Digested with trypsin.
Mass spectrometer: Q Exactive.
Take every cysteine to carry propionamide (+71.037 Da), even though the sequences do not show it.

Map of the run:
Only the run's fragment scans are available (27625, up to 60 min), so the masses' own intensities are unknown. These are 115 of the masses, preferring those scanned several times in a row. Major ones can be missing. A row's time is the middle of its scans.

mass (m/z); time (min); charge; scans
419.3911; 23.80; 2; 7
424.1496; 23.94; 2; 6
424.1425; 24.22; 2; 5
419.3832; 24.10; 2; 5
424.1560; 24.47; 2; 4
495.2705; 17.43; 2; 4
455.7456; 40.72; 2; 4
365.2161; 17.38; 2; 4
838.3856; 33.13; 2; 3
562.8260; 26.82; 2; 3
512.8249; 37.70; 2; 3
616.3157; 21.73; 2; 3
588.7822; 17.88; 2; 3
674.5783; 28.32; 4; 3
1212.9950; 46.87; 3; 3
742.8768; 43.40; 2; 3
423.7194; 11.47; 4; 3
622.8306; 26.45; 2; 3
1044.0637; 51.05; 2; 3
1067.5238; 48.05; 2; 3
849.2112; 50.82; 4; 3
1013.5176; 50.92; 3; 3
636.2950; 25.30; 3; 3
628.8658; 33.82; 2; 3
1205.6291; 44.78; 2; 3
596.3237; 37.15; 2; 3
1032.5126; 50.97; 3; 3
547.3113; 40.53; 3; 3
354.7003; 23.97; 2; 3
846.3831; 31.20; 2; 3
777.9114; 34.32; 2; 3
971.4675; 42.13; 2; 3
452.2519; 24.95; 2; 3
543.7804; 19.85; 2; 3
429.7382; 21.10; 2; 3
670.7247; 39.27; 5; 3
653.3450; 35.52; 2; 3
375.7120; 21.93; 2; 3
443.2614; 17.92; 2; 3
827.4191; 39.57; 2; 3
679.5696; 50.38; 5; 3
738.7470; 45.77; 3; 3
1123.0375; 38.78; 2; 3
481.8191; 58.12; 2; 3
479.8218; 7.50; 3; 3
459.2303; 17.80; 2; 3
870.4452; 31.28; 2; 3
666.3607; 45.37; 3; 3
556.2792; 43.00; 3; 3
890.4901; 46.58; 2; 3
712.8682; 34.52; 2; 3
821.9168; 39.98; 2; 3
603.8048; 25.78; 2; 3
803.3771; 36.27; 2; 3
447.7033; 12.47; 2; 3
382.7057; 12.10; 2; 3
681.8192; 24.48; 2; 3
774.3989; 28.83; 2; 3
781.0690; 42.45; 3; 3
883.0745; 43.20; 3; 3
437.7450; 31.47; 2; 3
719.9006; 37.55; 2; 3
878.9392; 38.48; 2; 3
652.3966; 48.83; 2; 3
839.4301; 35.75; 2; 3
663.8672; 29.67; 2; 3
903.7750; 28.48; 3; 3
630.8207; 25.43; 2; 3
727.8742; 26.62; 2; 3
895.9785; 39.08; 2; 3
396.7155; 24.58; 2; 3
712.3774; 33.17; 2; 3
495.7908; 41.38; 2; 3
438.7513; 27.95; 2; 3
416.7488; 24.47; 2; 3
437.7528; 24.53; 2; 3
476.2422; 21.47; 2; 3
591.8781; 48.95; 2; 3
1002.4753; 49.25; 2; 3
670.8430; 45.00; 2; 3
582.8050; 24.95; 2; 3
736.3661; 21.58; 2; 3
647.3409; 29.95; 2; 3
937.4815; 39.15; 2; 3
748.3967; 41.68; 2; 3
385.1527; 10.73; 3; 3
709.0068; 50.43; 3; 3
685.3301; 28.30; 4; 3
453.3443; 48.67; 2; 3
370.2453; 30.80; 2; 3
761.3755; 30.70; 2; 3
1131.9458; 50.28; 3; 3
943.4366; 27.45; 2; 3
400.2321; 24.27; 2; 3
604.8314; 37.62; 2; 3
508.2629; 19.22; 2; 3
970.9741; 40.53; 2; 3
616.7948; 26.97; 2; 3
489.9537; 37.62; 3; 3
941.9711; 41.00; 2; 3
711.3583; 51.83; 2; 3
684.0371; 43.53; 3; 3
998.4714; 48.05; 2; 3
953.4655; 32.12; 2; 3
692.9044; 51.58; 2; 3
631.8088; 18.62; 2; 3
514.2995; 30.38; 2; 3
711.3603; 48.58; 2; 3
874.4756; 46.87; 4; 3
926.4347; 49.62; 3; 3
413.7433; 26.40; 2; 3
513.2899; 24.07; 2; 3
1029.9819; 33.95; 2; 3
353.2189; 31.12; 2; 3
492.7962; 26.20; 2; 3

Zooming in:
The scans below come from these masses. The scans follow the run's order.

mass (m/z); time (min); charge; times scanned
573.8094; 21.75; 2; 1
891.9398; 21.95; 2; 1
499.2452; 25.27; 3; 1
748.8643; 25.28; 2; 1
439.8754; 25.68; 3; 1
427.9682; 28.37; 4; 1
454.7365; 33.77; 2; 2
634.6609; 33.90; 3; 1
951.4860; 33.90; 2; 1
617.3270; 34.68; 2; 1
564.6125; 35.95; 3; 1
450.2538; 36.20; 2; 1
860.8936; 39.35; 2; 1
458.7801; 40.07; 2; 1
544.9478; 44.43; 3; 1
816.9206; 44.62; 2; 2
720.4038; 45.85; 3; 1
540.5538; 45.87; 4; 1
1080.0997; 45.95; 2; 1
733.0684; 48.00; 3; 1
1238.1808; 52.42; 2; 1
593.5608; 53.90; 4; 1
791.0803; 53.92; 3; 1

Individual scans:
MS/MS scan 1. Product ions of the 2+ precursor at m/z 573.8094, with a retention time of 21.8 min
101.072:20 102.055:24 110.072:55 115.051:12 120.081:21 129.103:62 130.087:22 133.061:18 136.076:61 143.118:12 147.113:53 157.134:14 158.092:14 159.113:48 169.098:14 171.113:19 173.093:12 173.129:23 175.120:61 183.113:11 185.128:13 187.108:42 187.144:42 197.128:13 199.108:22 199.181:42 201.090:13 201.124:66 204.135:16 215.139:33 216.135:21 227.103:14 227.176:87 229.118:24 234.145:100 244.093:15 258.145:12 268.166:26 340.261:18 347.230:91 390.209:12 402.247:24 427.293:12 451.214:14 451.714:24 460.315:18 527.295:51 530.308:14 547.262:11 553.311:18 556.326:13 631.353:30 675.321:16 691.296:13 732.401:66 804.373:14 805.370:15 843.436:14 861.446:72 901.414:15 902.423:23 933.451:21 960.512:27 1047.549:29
Annotated peaks: 175.120 = y1 | 402.247 = y4 | 530.308 = y5 | 631.353 = y6 | 732.401 = y7 | 861.446 = y8 | 960.512 = y9 | 1047.549 = y10 | 187.108 = b2 | 158.092 = y1-NH3 | 843.436 = y8-H2O | 169.098 = b2-H2O | 268.166 = b3-H2O | 159.113 = a2 | 101.072 = immonium Q | 102.055 = immonium E
Call: VSVETTQGLGR (0.99)

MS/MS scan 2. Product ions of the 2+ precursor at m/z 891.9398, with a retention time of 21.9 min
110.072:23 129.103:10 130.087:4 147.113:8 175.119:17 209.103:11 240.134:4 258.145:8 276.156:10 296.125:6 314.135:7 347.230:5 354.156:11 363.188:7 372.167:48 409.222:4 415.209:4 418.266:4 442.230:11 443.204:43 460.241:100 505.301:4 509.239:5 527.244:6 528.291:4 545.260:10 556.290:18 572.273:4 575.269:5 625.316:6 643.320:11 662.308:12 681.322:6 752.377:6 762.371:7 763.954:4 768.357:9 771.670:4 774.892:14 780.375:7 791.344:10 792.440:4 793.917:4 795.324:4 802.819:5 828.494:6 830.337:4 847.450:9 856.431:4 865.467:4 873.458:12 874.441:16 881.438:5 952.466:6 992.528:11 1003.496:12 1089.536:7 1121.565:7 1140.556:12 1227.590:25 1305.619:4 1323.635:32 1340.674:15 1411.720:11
Annotated peaks: 147.113 = y1 | 276.156 = y2 | 363.188 = y3 | 460.241 = y4 | 575.269 = y5 | 662.308 = y6 | 791.344 = y7 | 1003.496 = y9 | 1140.556 = y10 | 1227.590 = y11 | 1340.674 = y12 | 1411.720 = y13 | 774.892 = y14²⁺ | 372.167 = b3 | 443.204 = b4 | 556.290 = b5 | 643.320 = b6 | 780.375 = b7 | 992.528 = b9 | 1121.565 = b10 | 1323.635 = b12 | 129.103 = y1-H2O | 130.087 = y1-NH3 | 258.145 = y2-H2O | 442.230 = y4-H2O | 354.156 = b3-H2O | 625.316 = b6-H2O | 762.371 = b7-H2O | 1305.619 = b12-H2O | 415.209 = a4 | 528.291 = a5 | 209.103 = int. HA | 296.125 = int. PSE-H2O | 314.135 = int. PSE | 409.222 = int. HAIS | 110.072 = immonium H
Call: AYHAISHLVESDPSEK (0.99)

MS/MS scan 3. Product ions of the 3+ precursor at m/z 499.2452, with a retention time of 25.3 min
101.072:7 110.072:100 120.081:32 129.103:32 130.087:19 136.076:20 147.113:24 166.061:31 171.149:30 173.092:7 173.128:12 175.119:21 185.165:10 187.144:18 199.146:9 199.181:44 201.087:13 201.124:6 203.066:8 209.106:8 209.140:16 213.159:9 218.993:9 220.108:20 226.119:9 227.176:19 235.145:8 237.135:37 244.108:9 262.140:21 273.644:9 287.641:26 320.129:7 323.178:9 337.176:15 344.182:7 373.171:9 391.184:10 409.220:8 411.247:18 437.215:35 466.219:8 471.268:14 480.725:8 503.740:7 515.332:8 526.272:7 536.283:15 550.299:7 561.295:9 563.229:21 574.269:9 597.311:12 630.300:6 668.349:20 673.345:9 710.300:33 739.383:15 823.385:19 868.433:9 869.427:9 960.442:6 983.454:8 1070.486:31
Annotated peaks: 147.113 = y1 | 262.140 = y2 | 391.184 = y3 | 563.229 = y5 | 710.300 = y6 | 823.385 = y7 | 960.442 = y8 | 480.725 = y8²⁺ | 630.300 = y11²⁺ | 466.219 = y12³⁺ | 237.135 = b2 | 437.215 = b4 | 536.283 = b5 | 673.345 = b6 | 337.176 = b6²⁺ | 129.103 = y1-H2O | 130.087 = y1-NH3 | 373.171 = y3-H2O | 209.140 = a2 | 409.220 = a4 | 173.092 = int. AE-CO | 201.087 = int. AE | 209.106 = int. HA | 110.072 = immonium H | 120.081 = immonium F
Call: VHAEVHLFGDEDK (0.99)

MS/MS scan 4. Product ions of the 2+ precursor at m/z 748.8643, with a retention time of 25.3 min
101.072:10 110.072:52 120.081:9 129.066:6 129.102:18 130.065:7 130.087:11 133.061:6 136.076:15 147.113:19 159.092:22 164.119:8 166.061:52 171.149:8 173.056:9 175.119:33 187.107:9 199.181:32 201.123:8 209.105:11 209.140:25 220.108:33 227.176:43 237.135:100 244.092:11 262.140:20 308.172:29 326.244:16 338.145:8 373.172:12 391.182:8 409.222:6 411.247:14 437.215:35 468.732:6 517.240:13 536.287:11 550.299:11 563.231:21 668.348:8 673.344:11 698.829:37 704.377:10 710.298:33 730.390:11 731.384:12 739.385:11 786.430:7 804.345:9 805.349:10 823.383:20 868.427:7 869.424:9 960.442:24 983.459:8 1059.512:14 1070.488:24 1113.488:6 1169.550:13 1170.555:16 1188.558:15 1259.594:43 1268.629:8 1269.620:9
Annotated peaks: 147.113 = y1 | 262.140 = y2 | 391.182 = y3 | 563.231 = y5 | 710.298 = y6 | 823.383 = y7 | 960.442 = y8 | 1059.512 = y9 | 1188.558 = y10 | 1259.594 = y11 | 698.829 = y12²⁺ | 237.135 = b2 | 308.172 = b3 | 437.215 = b4 | 536.287 = b5 | 673.344 = b6 | 786.430 = b7 | 129.102 = y1-H2O | 130.087 = y1-NH3 | 373.172 = y3-H2O | 209.140 = a2 | 409.222 = a4 | 173.056 = int. GD | 209.105 = int. HA | 338.145 = int. HAE | 110.072 = immonium H | 120.081 = immonium F
Call: VHAEVHLFGDEDK as its M+1 isotope (0.99)

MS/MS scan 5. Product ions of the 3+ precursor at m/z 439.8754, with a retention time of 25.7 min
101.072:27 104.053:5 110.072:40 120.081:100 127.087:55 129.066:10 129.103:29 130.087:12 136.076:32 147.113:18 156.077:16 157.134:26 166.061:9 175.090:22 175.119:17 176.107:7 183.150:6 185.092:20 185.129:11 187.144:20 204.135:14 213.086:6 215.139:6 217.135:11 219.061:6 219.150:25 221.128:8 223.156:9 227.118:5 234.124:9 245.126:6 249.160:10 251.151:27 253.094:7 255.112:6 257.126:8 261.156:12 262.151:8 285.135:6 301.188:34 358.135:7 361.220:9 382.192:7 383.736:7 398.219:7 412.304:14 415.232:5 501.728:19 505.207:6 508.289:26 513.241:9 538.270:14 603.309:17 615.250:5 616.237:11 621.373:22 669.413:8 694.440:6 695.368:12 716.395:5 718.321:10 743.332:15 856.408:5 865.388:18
Annotated peaks: 147.113 = y1 | 204.135 = y2 | 301.188 = y3 | 415.232 = y4 | 718.321 = y6 | 865.388 = y7 | 501.728 = y8²⁺ | 227.118 = b4²⁺ | 129.103 = y1-H2O | 130.087 = y1-NH3 | 175.090 = a2 | 382.192 = int. MLH | 398.219 = int. LHF | 104.053 = immonium M | 110.072 = immonium H | 120.081 = immonium F
Call: AMLHFCENPGK (0.99)

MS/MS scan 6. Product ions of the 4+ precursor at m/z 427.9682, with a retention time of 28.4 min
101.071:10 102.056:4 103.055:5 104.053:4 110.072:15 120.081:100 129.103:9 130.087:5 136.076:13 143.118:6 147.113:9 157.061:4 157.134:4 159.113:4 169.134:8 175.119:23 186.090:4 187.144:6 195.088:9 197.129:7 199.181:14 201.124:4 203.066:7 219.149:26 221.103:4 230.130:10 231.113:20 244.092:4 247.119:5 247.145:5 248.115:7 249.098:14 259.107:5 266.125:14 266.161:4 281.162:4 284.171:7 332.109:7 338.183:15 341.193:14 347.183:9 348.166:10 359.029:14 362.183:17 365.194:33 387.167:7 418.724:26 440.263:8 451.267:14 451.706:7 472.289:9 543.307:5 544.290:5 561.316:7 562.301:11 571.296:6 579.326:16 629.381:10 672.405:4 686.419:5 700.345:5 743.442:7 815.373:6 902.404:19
Annotated peaks: 147.113 = y1 | 284.171 = y2 | 341.193 = y3 | 440.263 = y4 | 700.345 = y6 | 815.373 = y7 | 902.404 = y8 | 451.706 = y8²⁺ | 266.125 = b2 | 365.194 = b3 | 561.316 = b5 | 281.162 = b5²⁺ | 129.103 = y1-H2O | 130.087 = y1-NH3 | 266.161 = y2-H2O | 248.115 = b2-H2O | 249.098 = b2-NH3 | 347.183 = b3-H2O | 348.166 = b3-NH3 | 543.307 = b5-H2O | 544.290 = b5-NH3 | 101.071 = a1 | 169.134 = int. VP-CO | 195.088 = int. GH | 197.129 = int. VP | 203.066 = int. SD | 219.149 = int. VF-CO | 247.145 = int. VF | 332.109 = int. SDE | 102.056 = immonium E | 104.053 = immonium M | 110.072 = immonium H | 120.081 = immonium F
Call: QHVPVFVSDEMVGHK (0.99)

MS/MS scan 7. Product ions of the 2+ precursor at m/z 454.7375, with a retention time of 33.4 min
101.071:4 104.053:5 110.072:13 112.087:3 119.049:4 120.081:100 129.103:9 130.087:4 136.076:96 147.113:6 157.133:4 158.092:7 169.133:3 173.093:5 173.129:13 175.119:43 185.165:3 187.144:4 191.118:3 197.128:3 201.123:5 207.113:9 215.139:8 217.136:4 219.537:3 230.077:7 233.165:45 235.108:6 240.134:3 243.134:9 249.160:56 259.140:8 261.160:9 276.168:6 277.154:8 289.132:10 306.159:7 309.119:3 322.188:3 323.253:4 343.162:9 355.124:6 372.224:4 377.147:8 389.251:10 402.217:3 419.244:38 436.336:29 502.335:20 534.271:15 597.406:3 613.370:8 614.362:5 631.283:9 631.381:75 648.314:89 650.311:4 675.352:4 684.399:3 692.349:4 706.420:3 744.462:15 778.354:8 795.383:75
Annotated peaks: 175.119 = y1 | 306.159 = y2 | 419.244 = y3 | 534.271 = y4 | 648.314 = y5 | 795.383 = y6 | 261.160 = b2 | 158.092 = y1-NH3 | 289.132 = y2-NH3 | 402.217 = y3-NH3 | 631.283 = y5-NH3 | 778.354 = y6-NH3 | 233.165 = a2 | 230.077 = int. ND | 343.162 = int. NDL | 377.147 = int. FND | 104.053 = immonium M | 112.087 = immonium R-NH3 | 120.081 = immonium F
Call: IFNDLMR (0.50); or IFNDIMR (0.50)

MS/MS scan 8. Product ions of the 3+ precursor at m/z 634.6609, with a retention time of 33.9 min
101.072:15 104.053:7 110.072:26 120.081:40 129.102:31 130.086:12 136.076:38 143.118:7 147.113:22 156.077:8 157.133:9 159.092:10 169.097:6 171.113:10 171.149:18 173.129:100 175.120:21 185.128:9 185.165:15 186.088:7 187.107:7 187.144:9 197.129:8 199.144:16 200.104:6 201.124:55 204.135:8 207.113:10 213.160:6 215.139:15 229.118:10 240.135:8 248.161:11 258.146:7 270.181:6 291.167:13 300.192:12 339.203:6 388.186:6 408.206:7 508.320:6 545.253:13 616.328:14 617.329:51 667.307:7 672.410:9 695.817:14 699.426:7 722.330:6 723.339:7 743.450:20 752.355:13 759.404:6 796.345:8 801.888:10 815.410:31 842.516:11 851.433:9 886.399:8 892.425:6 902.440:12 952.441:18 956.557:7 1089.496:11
Annotated peaks: 147.113 = y1 | 204.135 = y2 | 291.167 = y3 | 667.307 = y6 | 796.345 = y7 | 952.441 = y9 | 1089.496 = y10 | 545.253 = y10²⁺ | 695.817 = y13²⁺ | 752.355 = y14²⁺ | 801.888 = y15²⁺ | 851.433 = y16²⁺ | 201.124 = b2 | 300.192 = b3 | 129.102 = y1-H2O | 130.086 = y1-NH3 | 187.107 = y2-NH3 | 388.186 = y4-H2O | 173.129 = a2 | 171.149 = int. VV-CO | 185.165 = int. VI-CO | 187.144 = int. IT-CO | 197.129 = int. IT-H2O | 199.144 = int. VV | 213.160 = int. VI | 215.139 = int. IT | 229.118 = int. VE | 110.072 = immonium H | 120.081 = immonium F
Call: TVVVITAEHGVEFNDSGK (0.99)

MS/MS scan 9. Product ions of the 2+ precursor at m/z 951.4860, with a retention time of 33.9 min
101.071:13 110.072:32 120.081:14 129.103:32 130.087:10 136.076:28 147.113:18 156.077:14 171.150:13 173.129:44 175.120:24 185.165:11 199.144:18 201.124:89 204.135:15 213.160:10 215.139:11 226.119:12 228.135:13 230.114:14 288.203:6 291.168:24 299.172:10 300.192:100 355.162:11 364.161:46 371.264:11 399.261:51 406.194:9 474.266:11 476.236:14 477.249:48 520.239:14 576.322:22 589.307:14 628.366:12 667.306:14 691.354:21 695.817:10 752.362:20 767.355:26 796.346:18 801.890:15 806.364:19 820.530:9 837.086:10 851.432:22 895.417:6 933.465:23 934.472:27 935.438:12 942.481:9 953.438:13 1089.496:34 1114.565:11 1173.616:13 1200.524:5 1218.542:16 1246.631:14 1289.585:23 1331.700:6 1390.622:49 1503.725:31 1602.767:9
The same neutral mass as scan 8, in a different charge state and at about the same time. Shared peaks include that scan's y3, y6, y7, y10, y13²⁺, y14²⁺, y15²⁺ and y16²⁺.
Annotated peaks: 147.113 = y1 | 204.135 = y2 | 291.168 = y3 | 406.194 = y4 | 520.239 = y5 | 667.306 = y6 | 796.346 = y7 | 895.417 = y8 | 1089.496 = y10 | 1218.542 = y11 | 1289.585 = y12 | 1390.622 = y13 | 695.817 = y13²⁺ | 1503.725 = y14 | 752.362 = y14²⁺ | 1602.767 = y15 | 801.890 = y15²⁺ | 851.432 = y16²⁺ | 201.124 = b2 | 300.192 = b3 | 399.261 = b4 | 129.103 = y1-H2O | 130.087 = y1-NH3 | 1200.524 = y11-H2O | 173.129 = a2 | 371.264 = a4 | 942.481 = precursor-H2O²⁺ | 171.150 = int. VV-CO | 185.165 = int. VI-CO | 199.144 = int. VV | 213.160 = int. VI | 215.139 = int. IT | 110.072 = immonium H | 120.081 = immonium F
Call: TVVVITAEHGVEFNDSGK (0.99)

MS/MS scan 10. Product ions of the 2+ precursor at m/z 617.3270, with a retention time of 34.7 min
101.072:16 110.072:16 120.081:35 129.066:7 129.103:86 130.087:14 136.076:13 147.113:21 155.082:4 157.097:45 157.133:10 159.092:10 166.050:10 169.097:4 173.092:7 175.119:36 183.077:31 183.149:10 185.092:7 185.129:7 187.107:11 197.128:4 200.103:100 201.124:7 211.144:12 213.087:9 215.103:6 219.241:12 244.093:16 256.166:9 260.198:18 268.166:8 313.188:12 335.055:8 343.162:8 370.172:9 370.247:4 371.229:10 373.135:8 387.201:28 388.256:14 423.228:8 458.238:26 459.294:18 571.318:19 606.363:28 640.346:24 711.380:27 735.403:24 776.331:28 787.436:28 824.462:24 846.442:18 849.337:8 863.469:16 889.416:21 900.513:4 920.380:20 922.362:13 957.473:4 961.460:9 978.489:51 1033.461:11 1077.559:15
Annotated peaks: 147.113 = y1 | 260.198 = y2 | 388.256 = y3 | 459.294 = y4 | 606.363 = y5 | 735.403 = y6 | 863.469 = y7 | 978.489 = y8 | 1077.559 = y9 | 157.097 = b2 | 256.166 = b3 | 130.087 = y1-NH3 | 370.247 = y3-H2O | 371.229 = y3-NH3 | 846.442 = y7-NH3 | 423.228 = y7-H2O²⁺ | 961.460 = y8-NH3 | 129.103 = a2 | 313.188 = int. AQL | 343.162 = int. VDQ | 373.135 = int. DQE | 101.072 = immonium Q | 120.081 = immonium F
Call: GVVDQEFAQLK (0.99)

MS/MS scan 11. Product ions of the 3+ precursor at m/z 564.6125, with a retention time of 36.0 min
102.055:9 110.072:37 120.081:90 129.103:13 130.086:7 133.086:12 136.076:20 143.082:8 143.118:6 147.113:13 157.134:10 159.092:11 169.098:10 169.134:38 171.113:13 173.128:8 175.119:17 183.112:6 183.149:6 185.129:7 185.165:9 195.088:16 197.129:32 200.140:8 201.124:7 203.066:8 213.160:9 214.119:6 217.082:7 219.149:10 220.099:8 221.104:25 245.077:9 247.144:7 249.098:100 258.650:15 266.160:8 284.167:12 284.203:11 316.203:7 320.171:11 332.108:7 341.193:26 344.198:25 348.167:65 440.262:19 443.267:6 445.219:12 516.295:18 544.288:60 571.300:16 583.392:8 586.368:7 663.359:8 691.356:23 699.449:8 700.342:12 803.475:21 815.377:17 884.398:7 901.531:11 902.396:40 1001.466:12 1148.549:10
Relative to scan 6, this peptide measures about 17.03 Da lighter. Recurring here: that scan's y1, y3, y4, y6, y7 and y8. Moved by the same mass: scan 6's b2 to 249.098, b3 to 348.167, b5 to 544.288.
Annotated peaks: 147.113 = y1 | 341.193 = y3 | 440.262 = y4 | 571.300 = y5 | 700.342 = y6 | 815.377 = y7 | 902.396 = y8 | 1001.466 = y9 | 1148.549 = y10 | 249.098 = b2 | 348.167 = b3 | 445.219 = b4 | 544.288 = b5 | 691.356 = b6 | 129.103 = y1-H2O | 130.086 = y1-NH3 | 266.160 = y2-H2O | 884.398 = y8-H2O | 221.104 = a2 | 320.171 = a3 | 516.295 = a5 | 663.359 = a6 | 169.134 = int. VP-CO | 195.088 = int. GH | 197.129 = int. VP | 203.066 = int. SD | 217.082 = int. DE-CO | 219.149 = int. VF-CO | 245.077 = int. DE | 247.144 = int. VF | 332.108 = int. SDE | 344.198 = int. PVF | 443.267 = int. VPVF | 102.055 = immonium E | 110.072 = immonium H | 120.081 = immonium F
Call: [-17.0265]-QHVPVFVSDEMVGHK (0.99)

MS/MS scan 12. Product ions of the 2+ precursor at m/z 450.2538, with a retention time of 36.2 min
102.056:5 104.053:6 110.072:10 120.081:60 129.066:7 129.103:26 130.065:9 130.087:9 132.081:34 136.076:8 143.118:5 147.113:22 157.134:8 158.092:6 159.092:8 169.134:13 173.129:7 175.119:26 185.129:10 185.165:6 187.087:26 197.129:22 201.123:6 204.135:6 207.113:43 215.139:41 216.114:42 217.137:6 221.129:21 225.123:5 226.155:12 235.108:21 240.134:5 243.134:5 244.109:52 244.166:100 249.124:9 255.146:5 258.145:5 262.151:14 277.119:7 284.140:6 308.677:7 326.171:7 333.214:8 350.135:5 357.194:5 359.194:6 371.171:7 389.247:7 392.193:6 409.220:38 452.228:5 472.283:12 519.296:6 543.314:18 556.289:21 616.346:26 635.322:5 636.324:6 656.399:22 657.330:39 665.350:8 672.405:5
Annotated peaks: 147.113 = y1 | 244.166 = y2 | 359.194 = y3 | 543.314 = y5 | 656.399 = y6 | 244.109 = b2 | 357.194 = b3 | 129.103 = y1-H2O | 130.087 = y1-NH3 | 226.155 = y2-H2O | 216.114 = a2 | 326.171 = int. IDP | 159.092 = immonium W
Call: GWLAIDPK (0.99)

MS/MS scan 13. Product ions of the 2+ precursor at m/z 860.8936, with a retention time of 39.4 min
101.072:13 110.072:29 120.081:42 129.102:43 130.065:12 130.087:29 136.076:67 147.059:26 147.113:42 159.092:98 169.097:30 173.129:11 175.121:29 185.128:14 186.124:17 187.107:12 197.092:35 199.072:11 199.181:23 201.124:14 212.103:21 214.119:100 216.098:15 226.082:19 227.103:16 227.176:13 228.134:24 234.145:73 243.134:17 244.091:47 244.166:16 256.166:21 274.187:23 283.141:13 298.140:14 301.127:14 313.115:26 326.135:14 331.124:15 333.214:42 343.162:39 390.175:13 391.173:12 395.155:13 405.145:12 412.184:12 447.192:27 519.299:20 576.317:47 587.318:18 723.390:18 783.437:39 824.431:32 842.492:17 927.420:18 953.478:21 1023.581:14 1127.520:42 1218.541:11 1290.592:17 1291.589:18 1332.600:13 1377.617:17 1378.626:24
Annotated peaks: 147.113 = y1 | 927.420 = y8 | 1218.541 = y10 | 1332.600 = y11 | 129.102 = y1-H2O | 130.087 = y1-NH3 | 201.124 = y2-NH3 | 390.175 = int. NGFA | 101.072 = immonium Q | 120.081 = immonium F | 136.076 = immonium Y | 159.092 = immonium W
Call: TTWNYQFDENGFAK (0.50)

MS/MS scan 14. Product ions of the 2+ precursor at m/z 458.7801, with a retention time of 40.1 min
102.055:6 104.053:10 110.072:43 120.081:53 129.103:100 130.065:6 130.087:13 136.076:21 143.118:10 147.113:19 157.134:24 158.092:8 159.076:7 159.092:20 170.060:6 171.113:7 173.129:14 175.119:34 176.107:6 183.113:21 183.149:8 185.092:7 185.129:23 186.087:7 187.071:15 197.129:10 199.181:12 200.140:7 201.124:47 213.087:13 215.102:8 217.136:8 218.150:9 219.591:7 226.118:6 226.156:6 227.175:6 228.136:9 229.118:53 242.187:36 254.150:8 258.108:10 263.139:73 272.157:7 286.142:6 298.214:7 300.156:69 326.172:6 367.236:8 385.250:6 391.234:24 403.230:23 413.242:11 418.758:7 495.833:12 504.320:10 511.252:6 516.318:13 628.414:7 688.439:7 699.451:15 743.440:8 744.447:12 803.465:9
Annotated peaks: 147.113 = y1 | 391.234 = y3 | 504.320 = y4 | 803.465 = y7 | 227.175 = b2 | 298.214 = b3 | 413.242 = b4 | 129.103 = y1-H2O | 130.087 = y1-NH3 | 226.156 = y2-H2O | 199.181 = a2 | 120.081 = immonium F
Call: LLADIFPK (0.40); or LIADIFPK (0.40)

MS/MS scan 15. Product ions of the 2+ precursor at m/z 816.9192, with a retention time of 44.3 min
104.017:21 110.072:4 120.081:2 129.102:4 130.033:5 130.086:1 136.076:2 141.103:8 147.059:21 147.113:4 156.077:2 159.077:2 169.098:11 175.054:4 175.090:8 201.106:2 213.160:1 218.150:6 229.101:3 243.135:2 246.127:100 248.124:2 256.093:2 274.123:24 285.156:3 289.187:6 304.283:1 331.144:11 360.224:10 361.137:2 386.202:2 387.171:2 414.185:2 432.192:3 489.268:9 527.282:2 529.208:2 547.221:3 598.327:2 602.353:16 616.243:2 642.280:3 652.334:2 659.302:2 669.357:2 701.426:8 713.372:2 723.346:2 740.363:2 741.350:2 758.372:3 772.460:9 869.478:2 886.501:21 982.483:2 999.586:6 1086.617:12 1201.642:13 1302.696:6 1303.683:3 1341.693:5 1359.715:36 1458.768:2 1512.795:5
Annotated peaks: 147.113 = y1 | 218.150 = y2 | 289.187 = y3 | 360.224 = y4 | 489.268 = y5 | 602.353 = y6 | 701.426 = y7 | 772.460 = y8 | 886.501 = y9 | 999.586 = y10 | 1086.617 = y11 | 1201.642 = y12 | 1302.696 = y13 | 1359.715 = y14 | 274.123 = b2 | 331.144 = b3 | 432.192 = b4 | 547.221 = b5 | 129.102 = y1-H2O | 130.086 = y1-NH3 | 869.478 = y9-NH3 | 1341.693 = y14-H2O | 414.185 = b4-H2O | 529.208 = b5-H2O | 616.243 = b6-H2O | 147.059 = a1 | 246.127 = a2 | 159.077 = int. GT | 213.160 = int. VL | 243.135 = int. LE | 285.156 = int. NAV | 361.137 = int. GTDS | 386.202 = int. SINA
Call: CVGTDSINAVLEAAAK (0.99)

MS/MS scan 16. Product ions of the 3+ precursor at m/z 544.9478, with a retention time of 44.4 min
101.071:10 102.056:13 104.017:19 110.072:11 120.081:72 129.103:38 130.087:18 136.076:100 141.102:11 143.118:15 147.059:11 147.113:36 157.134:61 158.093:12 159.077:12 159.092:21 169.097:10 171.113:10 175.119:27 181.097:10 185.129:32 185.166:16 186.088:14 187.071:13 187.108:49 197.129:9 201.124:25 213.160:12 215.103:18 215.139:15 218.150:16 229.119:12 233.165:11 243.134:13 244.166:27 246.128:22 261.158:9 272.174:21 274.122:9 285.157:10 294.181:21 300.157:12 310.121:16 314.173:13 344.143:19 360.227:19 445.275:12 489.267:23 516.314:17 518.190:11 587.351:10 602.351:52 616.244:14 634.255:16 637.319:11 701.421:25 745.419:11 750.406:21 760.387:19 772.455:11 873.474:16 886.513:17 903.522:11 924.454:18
The same neutral mass as scan 15, in a different charge state and at about the same time. The peaks in common include scan 15's b2, y1, y2, y4, y5, y6, y7 and y8.
Annotated peaks: 147.113 = y1 | 218.150 = y2 | 360.227 = y4 | 489.267 = y5 | 602.351 = y6 | 701.421 = y7 | 772.455 = y8 | 274.122 = b2 | 634.255 = b6 | 129.103 = y1-H2O | 130.087 = y1-NH3 | 201.124 = y2-NH3 | 616.244 = b6-H2O | 147.059 = a1 | 246.128 = a2 | 285.157 = int. NAV | 314.173 = int. LEA | 102.056 = immonium E
Call: CVGTDSINAVLEAAAK (0.99)

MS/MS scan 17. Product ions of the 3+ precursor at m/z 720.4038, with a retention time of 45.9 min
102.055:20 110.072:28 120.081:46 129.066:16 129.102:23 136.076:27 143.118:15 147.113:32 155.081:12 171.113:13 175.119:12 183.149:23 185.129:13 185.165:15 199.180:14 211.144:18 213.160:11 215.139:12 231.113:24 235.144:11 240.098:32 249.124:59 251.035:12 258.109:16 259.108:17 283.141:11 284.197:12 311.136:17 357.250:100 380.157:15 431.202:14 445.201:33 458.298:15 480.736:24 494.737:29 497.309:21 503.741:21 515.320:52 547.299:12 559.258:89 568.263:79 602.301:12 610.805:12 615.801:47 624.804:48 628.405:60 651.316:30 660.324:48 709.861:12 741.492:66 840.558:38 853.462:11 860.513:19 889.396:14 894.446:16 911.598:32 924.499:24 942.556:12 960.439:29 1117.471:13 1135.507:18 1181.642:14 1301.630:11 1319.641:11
Annotated peaks: 147.113 = y1 | 357.250 = y3 | 458.298 = y4 | 515.320 = y5 | 628.405 = y6 | 741.492 = y7 | 840.558 = y8 | 911.598 = y9 | 503.741 = b9²⁺ | 568.263 = b10²⁺ | 624.804 = b11²⁺ | 1319.641 = b12 | 660.324 = b12²⁺ | 709.861 = b13²⁺ | 129.102 = y1-H2O | 497.309 = y5-H2O | 259.108 = b2-H2O | 889.396 = b8-H2O | 445.201 = b8-H2O²⁺ | 494.737 = b9-H2O²⁺ | 559.258 = b10-H2O²⁺ | 615.801 = b11-H2O²⁺ | 1301.630 = b12-H2O | 651.316 = b12-H2O²⁺ | 102.055 = a1 | 249.124 = a2 | 129.066 = int. GA | 143.118 = int. AV-CO | 171.113 = int. AV | 183.149 = int. PL-CO | 185.129 = int. LA | 185.165 = int. VL-CO | 211.144 = int. PL | 213.160 = int. VL | 284.197 = int. LAV | 110.072 = immonium H | 120.081 = immonium F
Call: EFGAVHHEVELAVLIGTPLK (0.99)

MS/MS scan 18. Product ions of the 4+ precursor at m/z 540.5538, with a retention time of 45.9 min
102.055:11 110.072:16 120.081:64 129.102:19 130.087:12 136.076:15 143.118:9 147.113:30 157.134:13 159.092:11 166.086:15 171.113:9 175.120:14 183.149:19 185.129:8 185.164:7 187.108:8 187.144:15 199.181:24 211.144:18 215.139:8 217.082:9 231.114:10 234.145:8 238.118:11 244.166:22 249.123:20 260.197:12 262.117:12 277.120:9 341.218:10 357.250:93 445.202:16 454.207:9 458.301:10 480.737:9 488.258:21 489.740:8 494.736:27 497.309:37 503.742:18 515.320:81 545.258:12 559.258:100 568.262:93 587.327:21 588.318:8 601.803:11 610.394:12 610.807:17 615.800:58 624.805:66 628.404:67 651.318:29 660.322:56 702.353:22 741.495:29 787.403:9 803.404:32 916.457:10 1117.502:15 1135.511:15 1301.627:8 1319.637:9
Same neutral mass as scan 17, in a different charge state and at about the same time. Recurring here: scan 17's b12, b12²⁺, y1, y3, y4, y5, y6 and y7.
Annotated peaks: 147.113 = y1 | 260.197 = y2 | 357.250 = y3 | 458.301 = y4 | 515.320 = y5 | 628.404 = y6 | 741.495 = y7 | 277.120 = b2 | 454.207 = b8²⁺ | 503.742 = b9²⁺ | 1135.511 = b10 | 568.262 = b10²⁺ | 624.805 = b11²⁺ | 1319.637 = b12 | 660.322 = b12²⁺ | 129.102 = y1-H2O | 130.087 = y1-NH3 | 497.309 = y5-H2O | 610.394 = y6-H2O | 445.202 = b8-H2O²⁺ | 494.736 = b9-H2O²⁺ | 1117.502 = b10-H2O | 559.258 = b10-H2O²⁺ | 615.800 = b11-H2O²⁺ | 1301.627 = b12-H2O | 651.318 = b12-H2O²⁺ | 102.055 = a1 | 249.123 = a2 | 143.118 = int. AV-CO | 157.134 = int. LA-CO | 171.113 = int. AV | 183.149 = int. PL-CO | 185.129 = int. LA | 211.144 = int. PL | 110.072 = immonium H | 120.081 = immonium F
Call: EFGAVHHEVELAVLIGTPLK (0.99)
Probably mixed in: FNVGLVAITDVQNAR (3+), giving 175.120 = y1 | 262.117 = b2 | 488.258 = y4 | 587.327 = y5 | 702.353 = y6 | 803.404 = y7

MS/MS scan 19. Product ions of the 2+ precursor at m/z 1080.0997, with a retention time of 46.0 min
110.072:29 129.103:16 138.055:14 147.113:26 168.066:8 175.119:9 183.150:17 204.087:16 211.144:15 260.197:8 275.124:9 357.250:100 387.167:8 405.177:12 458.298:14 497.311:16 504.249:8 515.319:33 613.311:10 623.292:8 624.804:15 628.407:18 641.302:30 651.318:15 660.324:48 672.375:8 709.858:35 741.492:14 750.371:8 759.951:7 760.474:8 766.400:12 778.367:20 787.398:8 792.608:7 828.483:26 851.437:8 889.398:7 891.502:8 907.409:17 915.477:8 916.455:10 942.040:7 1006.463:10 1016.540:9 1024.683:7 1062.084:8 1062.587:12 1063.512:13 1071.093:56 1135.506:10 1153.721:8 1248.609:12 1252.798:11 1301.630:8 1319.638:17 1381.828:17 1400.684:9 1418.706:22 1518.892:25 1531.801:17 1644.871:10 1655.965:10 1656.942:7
Same neutral mass as scan 18, at another charge and at about the same time. Shared peaks include that scan's b12²⁺, y1, y2, y3, y4, y5, y6 and y7.
Annotated peaks: 147.113 = y1 | 260.197 = y2 | 357.250 = y3 | 458.298 = y4 | 515.319 = y5 | 628.407 = y6 | 741.492 = y7 | 1024.683 = y10 | 1153.721 = y11 | 1252.798 = y12 | 1381.828 = y13 | 1518.892 = y14 | 759.951 = y14²⁺ | 1655.965 = y15 | 828.483 = y15²⁺ | 942.040 = y18²⁺ | 405.177 = b4 | 504.249 = b5 | 641.302 = b6 | 778.367 = b7 | 907.409 = b8 | 1006.463 = b9 | 1135.506 = b10 | 1248.609 = b11 | 624.804 = b11²⁺ | 1319.638 = b12 | 660.324 = b12²⁺ | 1418.706 = b13 | 709.858 = b13²⁺ | 1531.801 = b14 | 766.400 = b14²⁺ | 1644.871 = b15 | 851.437 = b16²⁺ | 129.103 = y1-H2O | 497.311 = y5-H2O | 387.167 = b4-H2O | 623.292 = b6-H2O | 889.398 = b8-H2O | 1301.630 = b12-H2O | 651.318 = b12-H2O²⁺ | 1400.684 = b13-H2O | 613.311 = a6 | 750.371 = a7 | 1071.093 = precursor-H2O²⁺ | 183.150 = int. PL-CO | 211.144 = int. PL | 275.124 = int. HH | 110.072 = immonium H
Call: EFGAVHHEVELAVLIGTPLK (0.99)

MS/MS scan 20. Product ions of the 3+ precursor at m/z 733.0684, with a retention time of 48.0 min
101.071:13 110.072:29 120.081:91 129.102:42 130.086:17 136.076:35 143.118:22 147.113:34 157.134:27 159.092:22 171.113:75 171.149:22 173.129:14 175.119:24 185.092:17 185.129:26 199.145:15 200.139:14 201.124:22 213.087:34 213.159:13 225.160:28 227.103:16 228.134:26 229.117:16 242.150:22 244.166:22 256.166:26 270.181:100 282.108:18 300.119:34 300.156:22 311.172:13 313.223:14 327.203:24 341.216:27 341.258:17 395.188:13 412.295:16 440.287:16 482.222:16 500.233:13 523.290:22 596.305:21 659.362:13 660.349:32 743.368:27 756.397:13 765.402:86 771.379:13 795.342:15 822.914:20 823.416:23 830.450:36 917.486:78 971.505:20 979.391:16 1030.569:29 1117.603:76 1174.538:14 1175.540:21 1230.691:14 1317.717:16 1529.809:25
Annotated peaks: 147.113 = y1 | 523.290 = y4 | 660.349 = y5 | 830.450 = y7 | 917.486 = y8 | 1030.569 = y9 | 1117.603 = y10 | 1230.691 = y11 | 1317.717 = y12 | 659.362 = y12²⁺ | 1529.809 = y14 | 765.402 = y14²⁺ | 822.914 = y15²⁺ | 171.113 = b2 | 270.181 = b3 | 440.287 = b5 | 129.102 = y1-H2O | 130.086 = y1-NH3 | 756.397 = y6-NH3 | 143.118 = a2 | 412.295 = a5 | 157.134 = int. AL-CO | 171.149 = int. VV-CO | 173.129 = int. SL-CO | 185.092 = int. DP-CO | 185.129 = int. AL | 199.145 = int. VV | 201.124 = int. SL | 213.087 = int. DP | 229.117 = int. LD | 256.166 = int. GVV | 282.108 = int. PDS-H2O | 300.119 = int. PDS | 300.156 = int. ALD | 327.203 = int. GVVA | 500.233 = int. PDSLS | 110.072 = immonium H | 136.076 = immonium Y | 823.416 = y15²⁺+i
Call: LGVVALDPDSLSISGLHNYVK (0.99)

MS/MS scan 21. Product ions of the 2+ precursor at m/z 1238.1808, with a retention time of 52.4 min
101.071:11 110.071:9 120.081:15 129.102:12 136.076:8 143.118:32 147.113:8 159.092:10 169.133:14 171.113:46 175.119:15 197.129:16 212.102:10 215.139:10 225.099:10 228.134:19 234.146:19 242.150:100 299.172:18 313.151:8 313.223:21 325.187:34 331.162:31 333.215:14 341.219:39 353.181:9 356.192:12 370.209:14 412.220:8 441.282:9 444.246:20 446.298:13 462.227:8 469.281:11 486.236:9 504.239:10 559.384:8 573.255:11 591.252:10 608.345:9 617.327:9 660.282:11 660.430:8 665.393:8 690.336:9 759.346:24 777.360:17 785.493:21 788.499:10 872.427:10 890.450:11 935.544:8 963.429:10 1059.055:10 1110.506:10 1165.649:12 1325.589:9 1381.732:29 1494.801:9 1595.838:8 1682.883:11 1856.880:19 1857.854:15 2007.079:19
Annotated peaks: 147.113 = y1 | 234.146 = y2 | 333.215 = y3 | 446.298 = y4 | 559.384 = y5 | 660.430 = y6 | 788.499 = y7 | 935.544 = y8 | 1165.649 = y10 | 1381.732 = y12 | 1494.801 = y13 | 1595.838 = y14 | 1682.883 = y15 | 2007.079 = y18 | 171.113 = b2 | 242.150 = b3 | 341.219 = b4 | 469.281 = b5 | 665.393 = b7 | 129.102 = y1-H2O | 1059.055 = y19-H2O²⁺ | 143.118 = a2 | 313.223 = a4 | 441.282 = a5 | 169.133 = int. PV-CO | 197.129 = int. PV | 215.139 = int. TI | 228.134 = int. VQ | 299.172 = int. AVQ | 325.187 = int. VQP | 412.220 = int. PVQS | 101.071 = immonium Q | 120.081 = immonium F
Call: GIAVQPVQSTISEETFQTLLVSK (0.90)

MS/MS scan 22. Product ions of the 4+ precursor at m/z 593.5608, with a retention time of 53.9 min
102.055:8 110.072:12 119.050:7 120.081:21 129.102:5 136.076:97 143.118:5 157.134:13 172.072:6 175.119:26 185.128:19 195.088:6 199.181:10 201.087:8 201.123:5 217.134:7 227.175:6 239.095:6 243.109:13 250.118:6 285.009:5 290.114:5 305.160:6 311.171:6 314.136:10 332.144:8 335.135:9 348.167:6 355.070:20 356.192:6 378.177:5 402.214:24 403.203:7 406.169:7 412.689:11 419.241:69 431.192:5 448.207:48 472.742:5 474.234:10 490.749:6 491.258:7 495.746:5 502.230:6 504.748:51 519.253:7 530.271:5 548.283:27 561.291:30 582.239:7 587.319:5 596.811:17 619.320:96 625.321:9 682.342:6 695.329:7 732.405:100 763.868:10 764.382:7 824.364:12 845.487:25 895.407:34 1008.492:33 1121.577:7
Annotated peaks: 175.119 = y1 | 419.241 = y3 | 548.283 = y4 | 619.320 = y5 | 732.405 = y6 | 845.487 = y7 | 195.088 = b2 | 332.144 = b3 | 582.239 = b5 | 695.329 = b6 | 348.167 = b6²⁺ | 824.364 = b7 | 412.689 = b7²⁺ | 895.407 = b8 | 448.207 = b8²⁺ | 1008.492 = b9 | 504.748 = b9²⁺ | 1121.577 = b10 | 561.291 = b10²⁺ | 596.811 = b11²⁺ | 625.321 = b12²⁺ | 682.342 = b13²⁺ | 763.868 = b14²⁺ | 305.160 = y2-NH3 | 402.214 = y3-NH3 | 530.271 = y4-H2O | 314.136 = b3-H2O | 495.746 = b9-H2O²⁺ | 157.134 = int. AL-CO | 172.072 = int. GN | 185.128 = int. AL | 199.181 = int. LL-CO | 201.087 = int. EA | 201.123 = int. SL | 227.175 = int. LL | 243.109 = int. AGN | 335.135 = int. GNY | 356.192 = int. LAGN | 102.055 = immonium E | 110.072 = immonium H | 120.081 = immonium F | 136.076 = immonium Y
Call: GHHYSLEALLAGNYLLAEPFR (0.99)

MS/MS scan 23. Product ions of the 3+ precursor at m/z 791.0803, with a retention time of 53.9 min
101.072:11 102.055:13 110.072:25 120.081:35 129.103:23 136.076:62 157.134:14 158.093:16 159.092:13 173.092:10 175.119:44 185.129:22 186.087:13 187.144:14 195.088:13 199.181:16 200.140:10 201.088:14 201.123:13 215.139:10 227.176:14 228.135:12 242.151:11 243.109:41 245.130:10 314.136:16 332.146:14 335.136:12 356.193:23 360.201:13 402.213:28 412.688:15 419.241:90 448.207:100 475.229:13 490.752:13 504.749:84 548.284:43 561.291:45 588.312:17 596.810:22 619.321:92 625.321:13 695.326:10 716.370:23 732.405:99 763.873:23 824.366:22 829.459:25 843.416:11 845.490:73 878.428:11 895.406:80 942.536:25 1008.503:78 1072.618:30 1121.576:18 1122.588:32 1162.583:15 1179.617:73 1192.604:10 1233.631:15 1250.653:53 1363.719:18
The same neutral mass as scan 22, in a different charge state and at about the same time. Recurring here: scan 22's b12²⁺, b14²⁺, y1, y3, y4, y5, y6 and y7.
Annotated peaks: 175.119 = y1 | 419.241 = y3 | 548.284 = y4 | 619.321 = y5 | 732.405 = y6 | 845.490 = y7 | 1122.588 = y9 | 1179.617 = y10 | 1250.653 = y11 | 195.088 = b2 | 332.146 = b3 | 695.326 = b6 | 824.366 = b7 | 412.688 = b7²⁺ | 895.406 = b8 | 448.207 = b8²⁺ | 504.749 = b9²⁺ | 1121.576 = b10 | 561.291 = b10²⁺ | 1192.604 = b11 | 596.810 = b11²⁺ | 625.321 = b12²⁺ | 763.873 = b14²⁺ | 158.093 = y1-NH3 | 402.213 = y3-NH3 | 1162.583 = y10-NH3 | 1233.631 = y11-NH3 | 314.136 = b3-H2O | 157.134 = int. AL-CO | 173.092 = int. EA-CO | 185.129 = int. AL | 199.181 = int. LL-CO | 201.088 = int. EA | 201.123 = int. SL | 227.176 = int. LL | 242.151 = int. LAG | 245.130 = int. PF | 335.136 = int. GNY | 102.055 = immonium E | 110.072 = immonium H | 120.081 = immonium F | 136.076 = immonium Y
Call: GHHYSLEALLAGNYLLAEPFR (0.99)
Probably mixed in: NQILNLTTDNANILLQIDNAR (3+), giving 243.109 = b2 | 356.193 = b3 | 360.201 = y3 | 475.229 = y4 | 588.312 = y5 | 716.370 = y6 | 829.459 = y7 | 942.536 = y8

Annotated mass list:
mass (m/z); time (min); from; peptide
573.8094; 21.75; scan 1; VSVETTQGLGR
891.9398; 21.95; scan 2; AYHAISHLVESDPSEK
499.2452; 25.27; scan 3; VHAEVHLFGDEDK
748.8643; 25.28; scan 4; VHAEVHLFGDEDK as its M+1 isotope
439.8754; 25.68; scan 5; AMLHFCENPGK
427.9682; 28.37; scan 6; QHVPVFVSDEMVGHK
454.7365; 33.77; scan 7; IFNDLMR (I or L uncertain)
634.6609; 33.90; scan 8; TVVVITAEHGVEFNDSGK
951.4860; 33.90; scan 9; TVVVITAEHGVEFNDSGK
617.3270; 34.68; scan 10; GVVDQEFAQLK
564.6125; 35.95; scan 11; [-17.0265]-QHVPVFVSDEMVGHK
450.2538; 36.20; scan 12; GWLAIDPK
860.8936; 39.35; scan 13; TTWNYQFDENGFAK (only a guess)
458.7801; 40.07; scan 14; LLADIFPK (I or L uncertain)
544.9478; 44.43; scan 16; CVGTDSINAVLEAAAK
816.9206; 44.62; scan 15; CVGTDSINAVLEAAAK
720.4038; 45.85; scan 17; EFGAVHHEVELAVLIGTPLK
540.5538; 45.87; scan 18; EFGAVHHEVELAVLIGTPLK
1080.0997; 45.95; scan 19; EFGAVHHEVELAVLIGTPLK
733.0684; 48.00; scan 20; LGVVALDPDSLSISGLHNYVK
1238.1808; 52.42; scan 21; GIAVQPVQSTISEETFQTLLVSK
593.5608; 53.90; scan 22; GHHYSLEALLAGNYLLAEPFR
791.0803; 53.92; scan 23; GHHYSLEALLAGNYLLAEPFR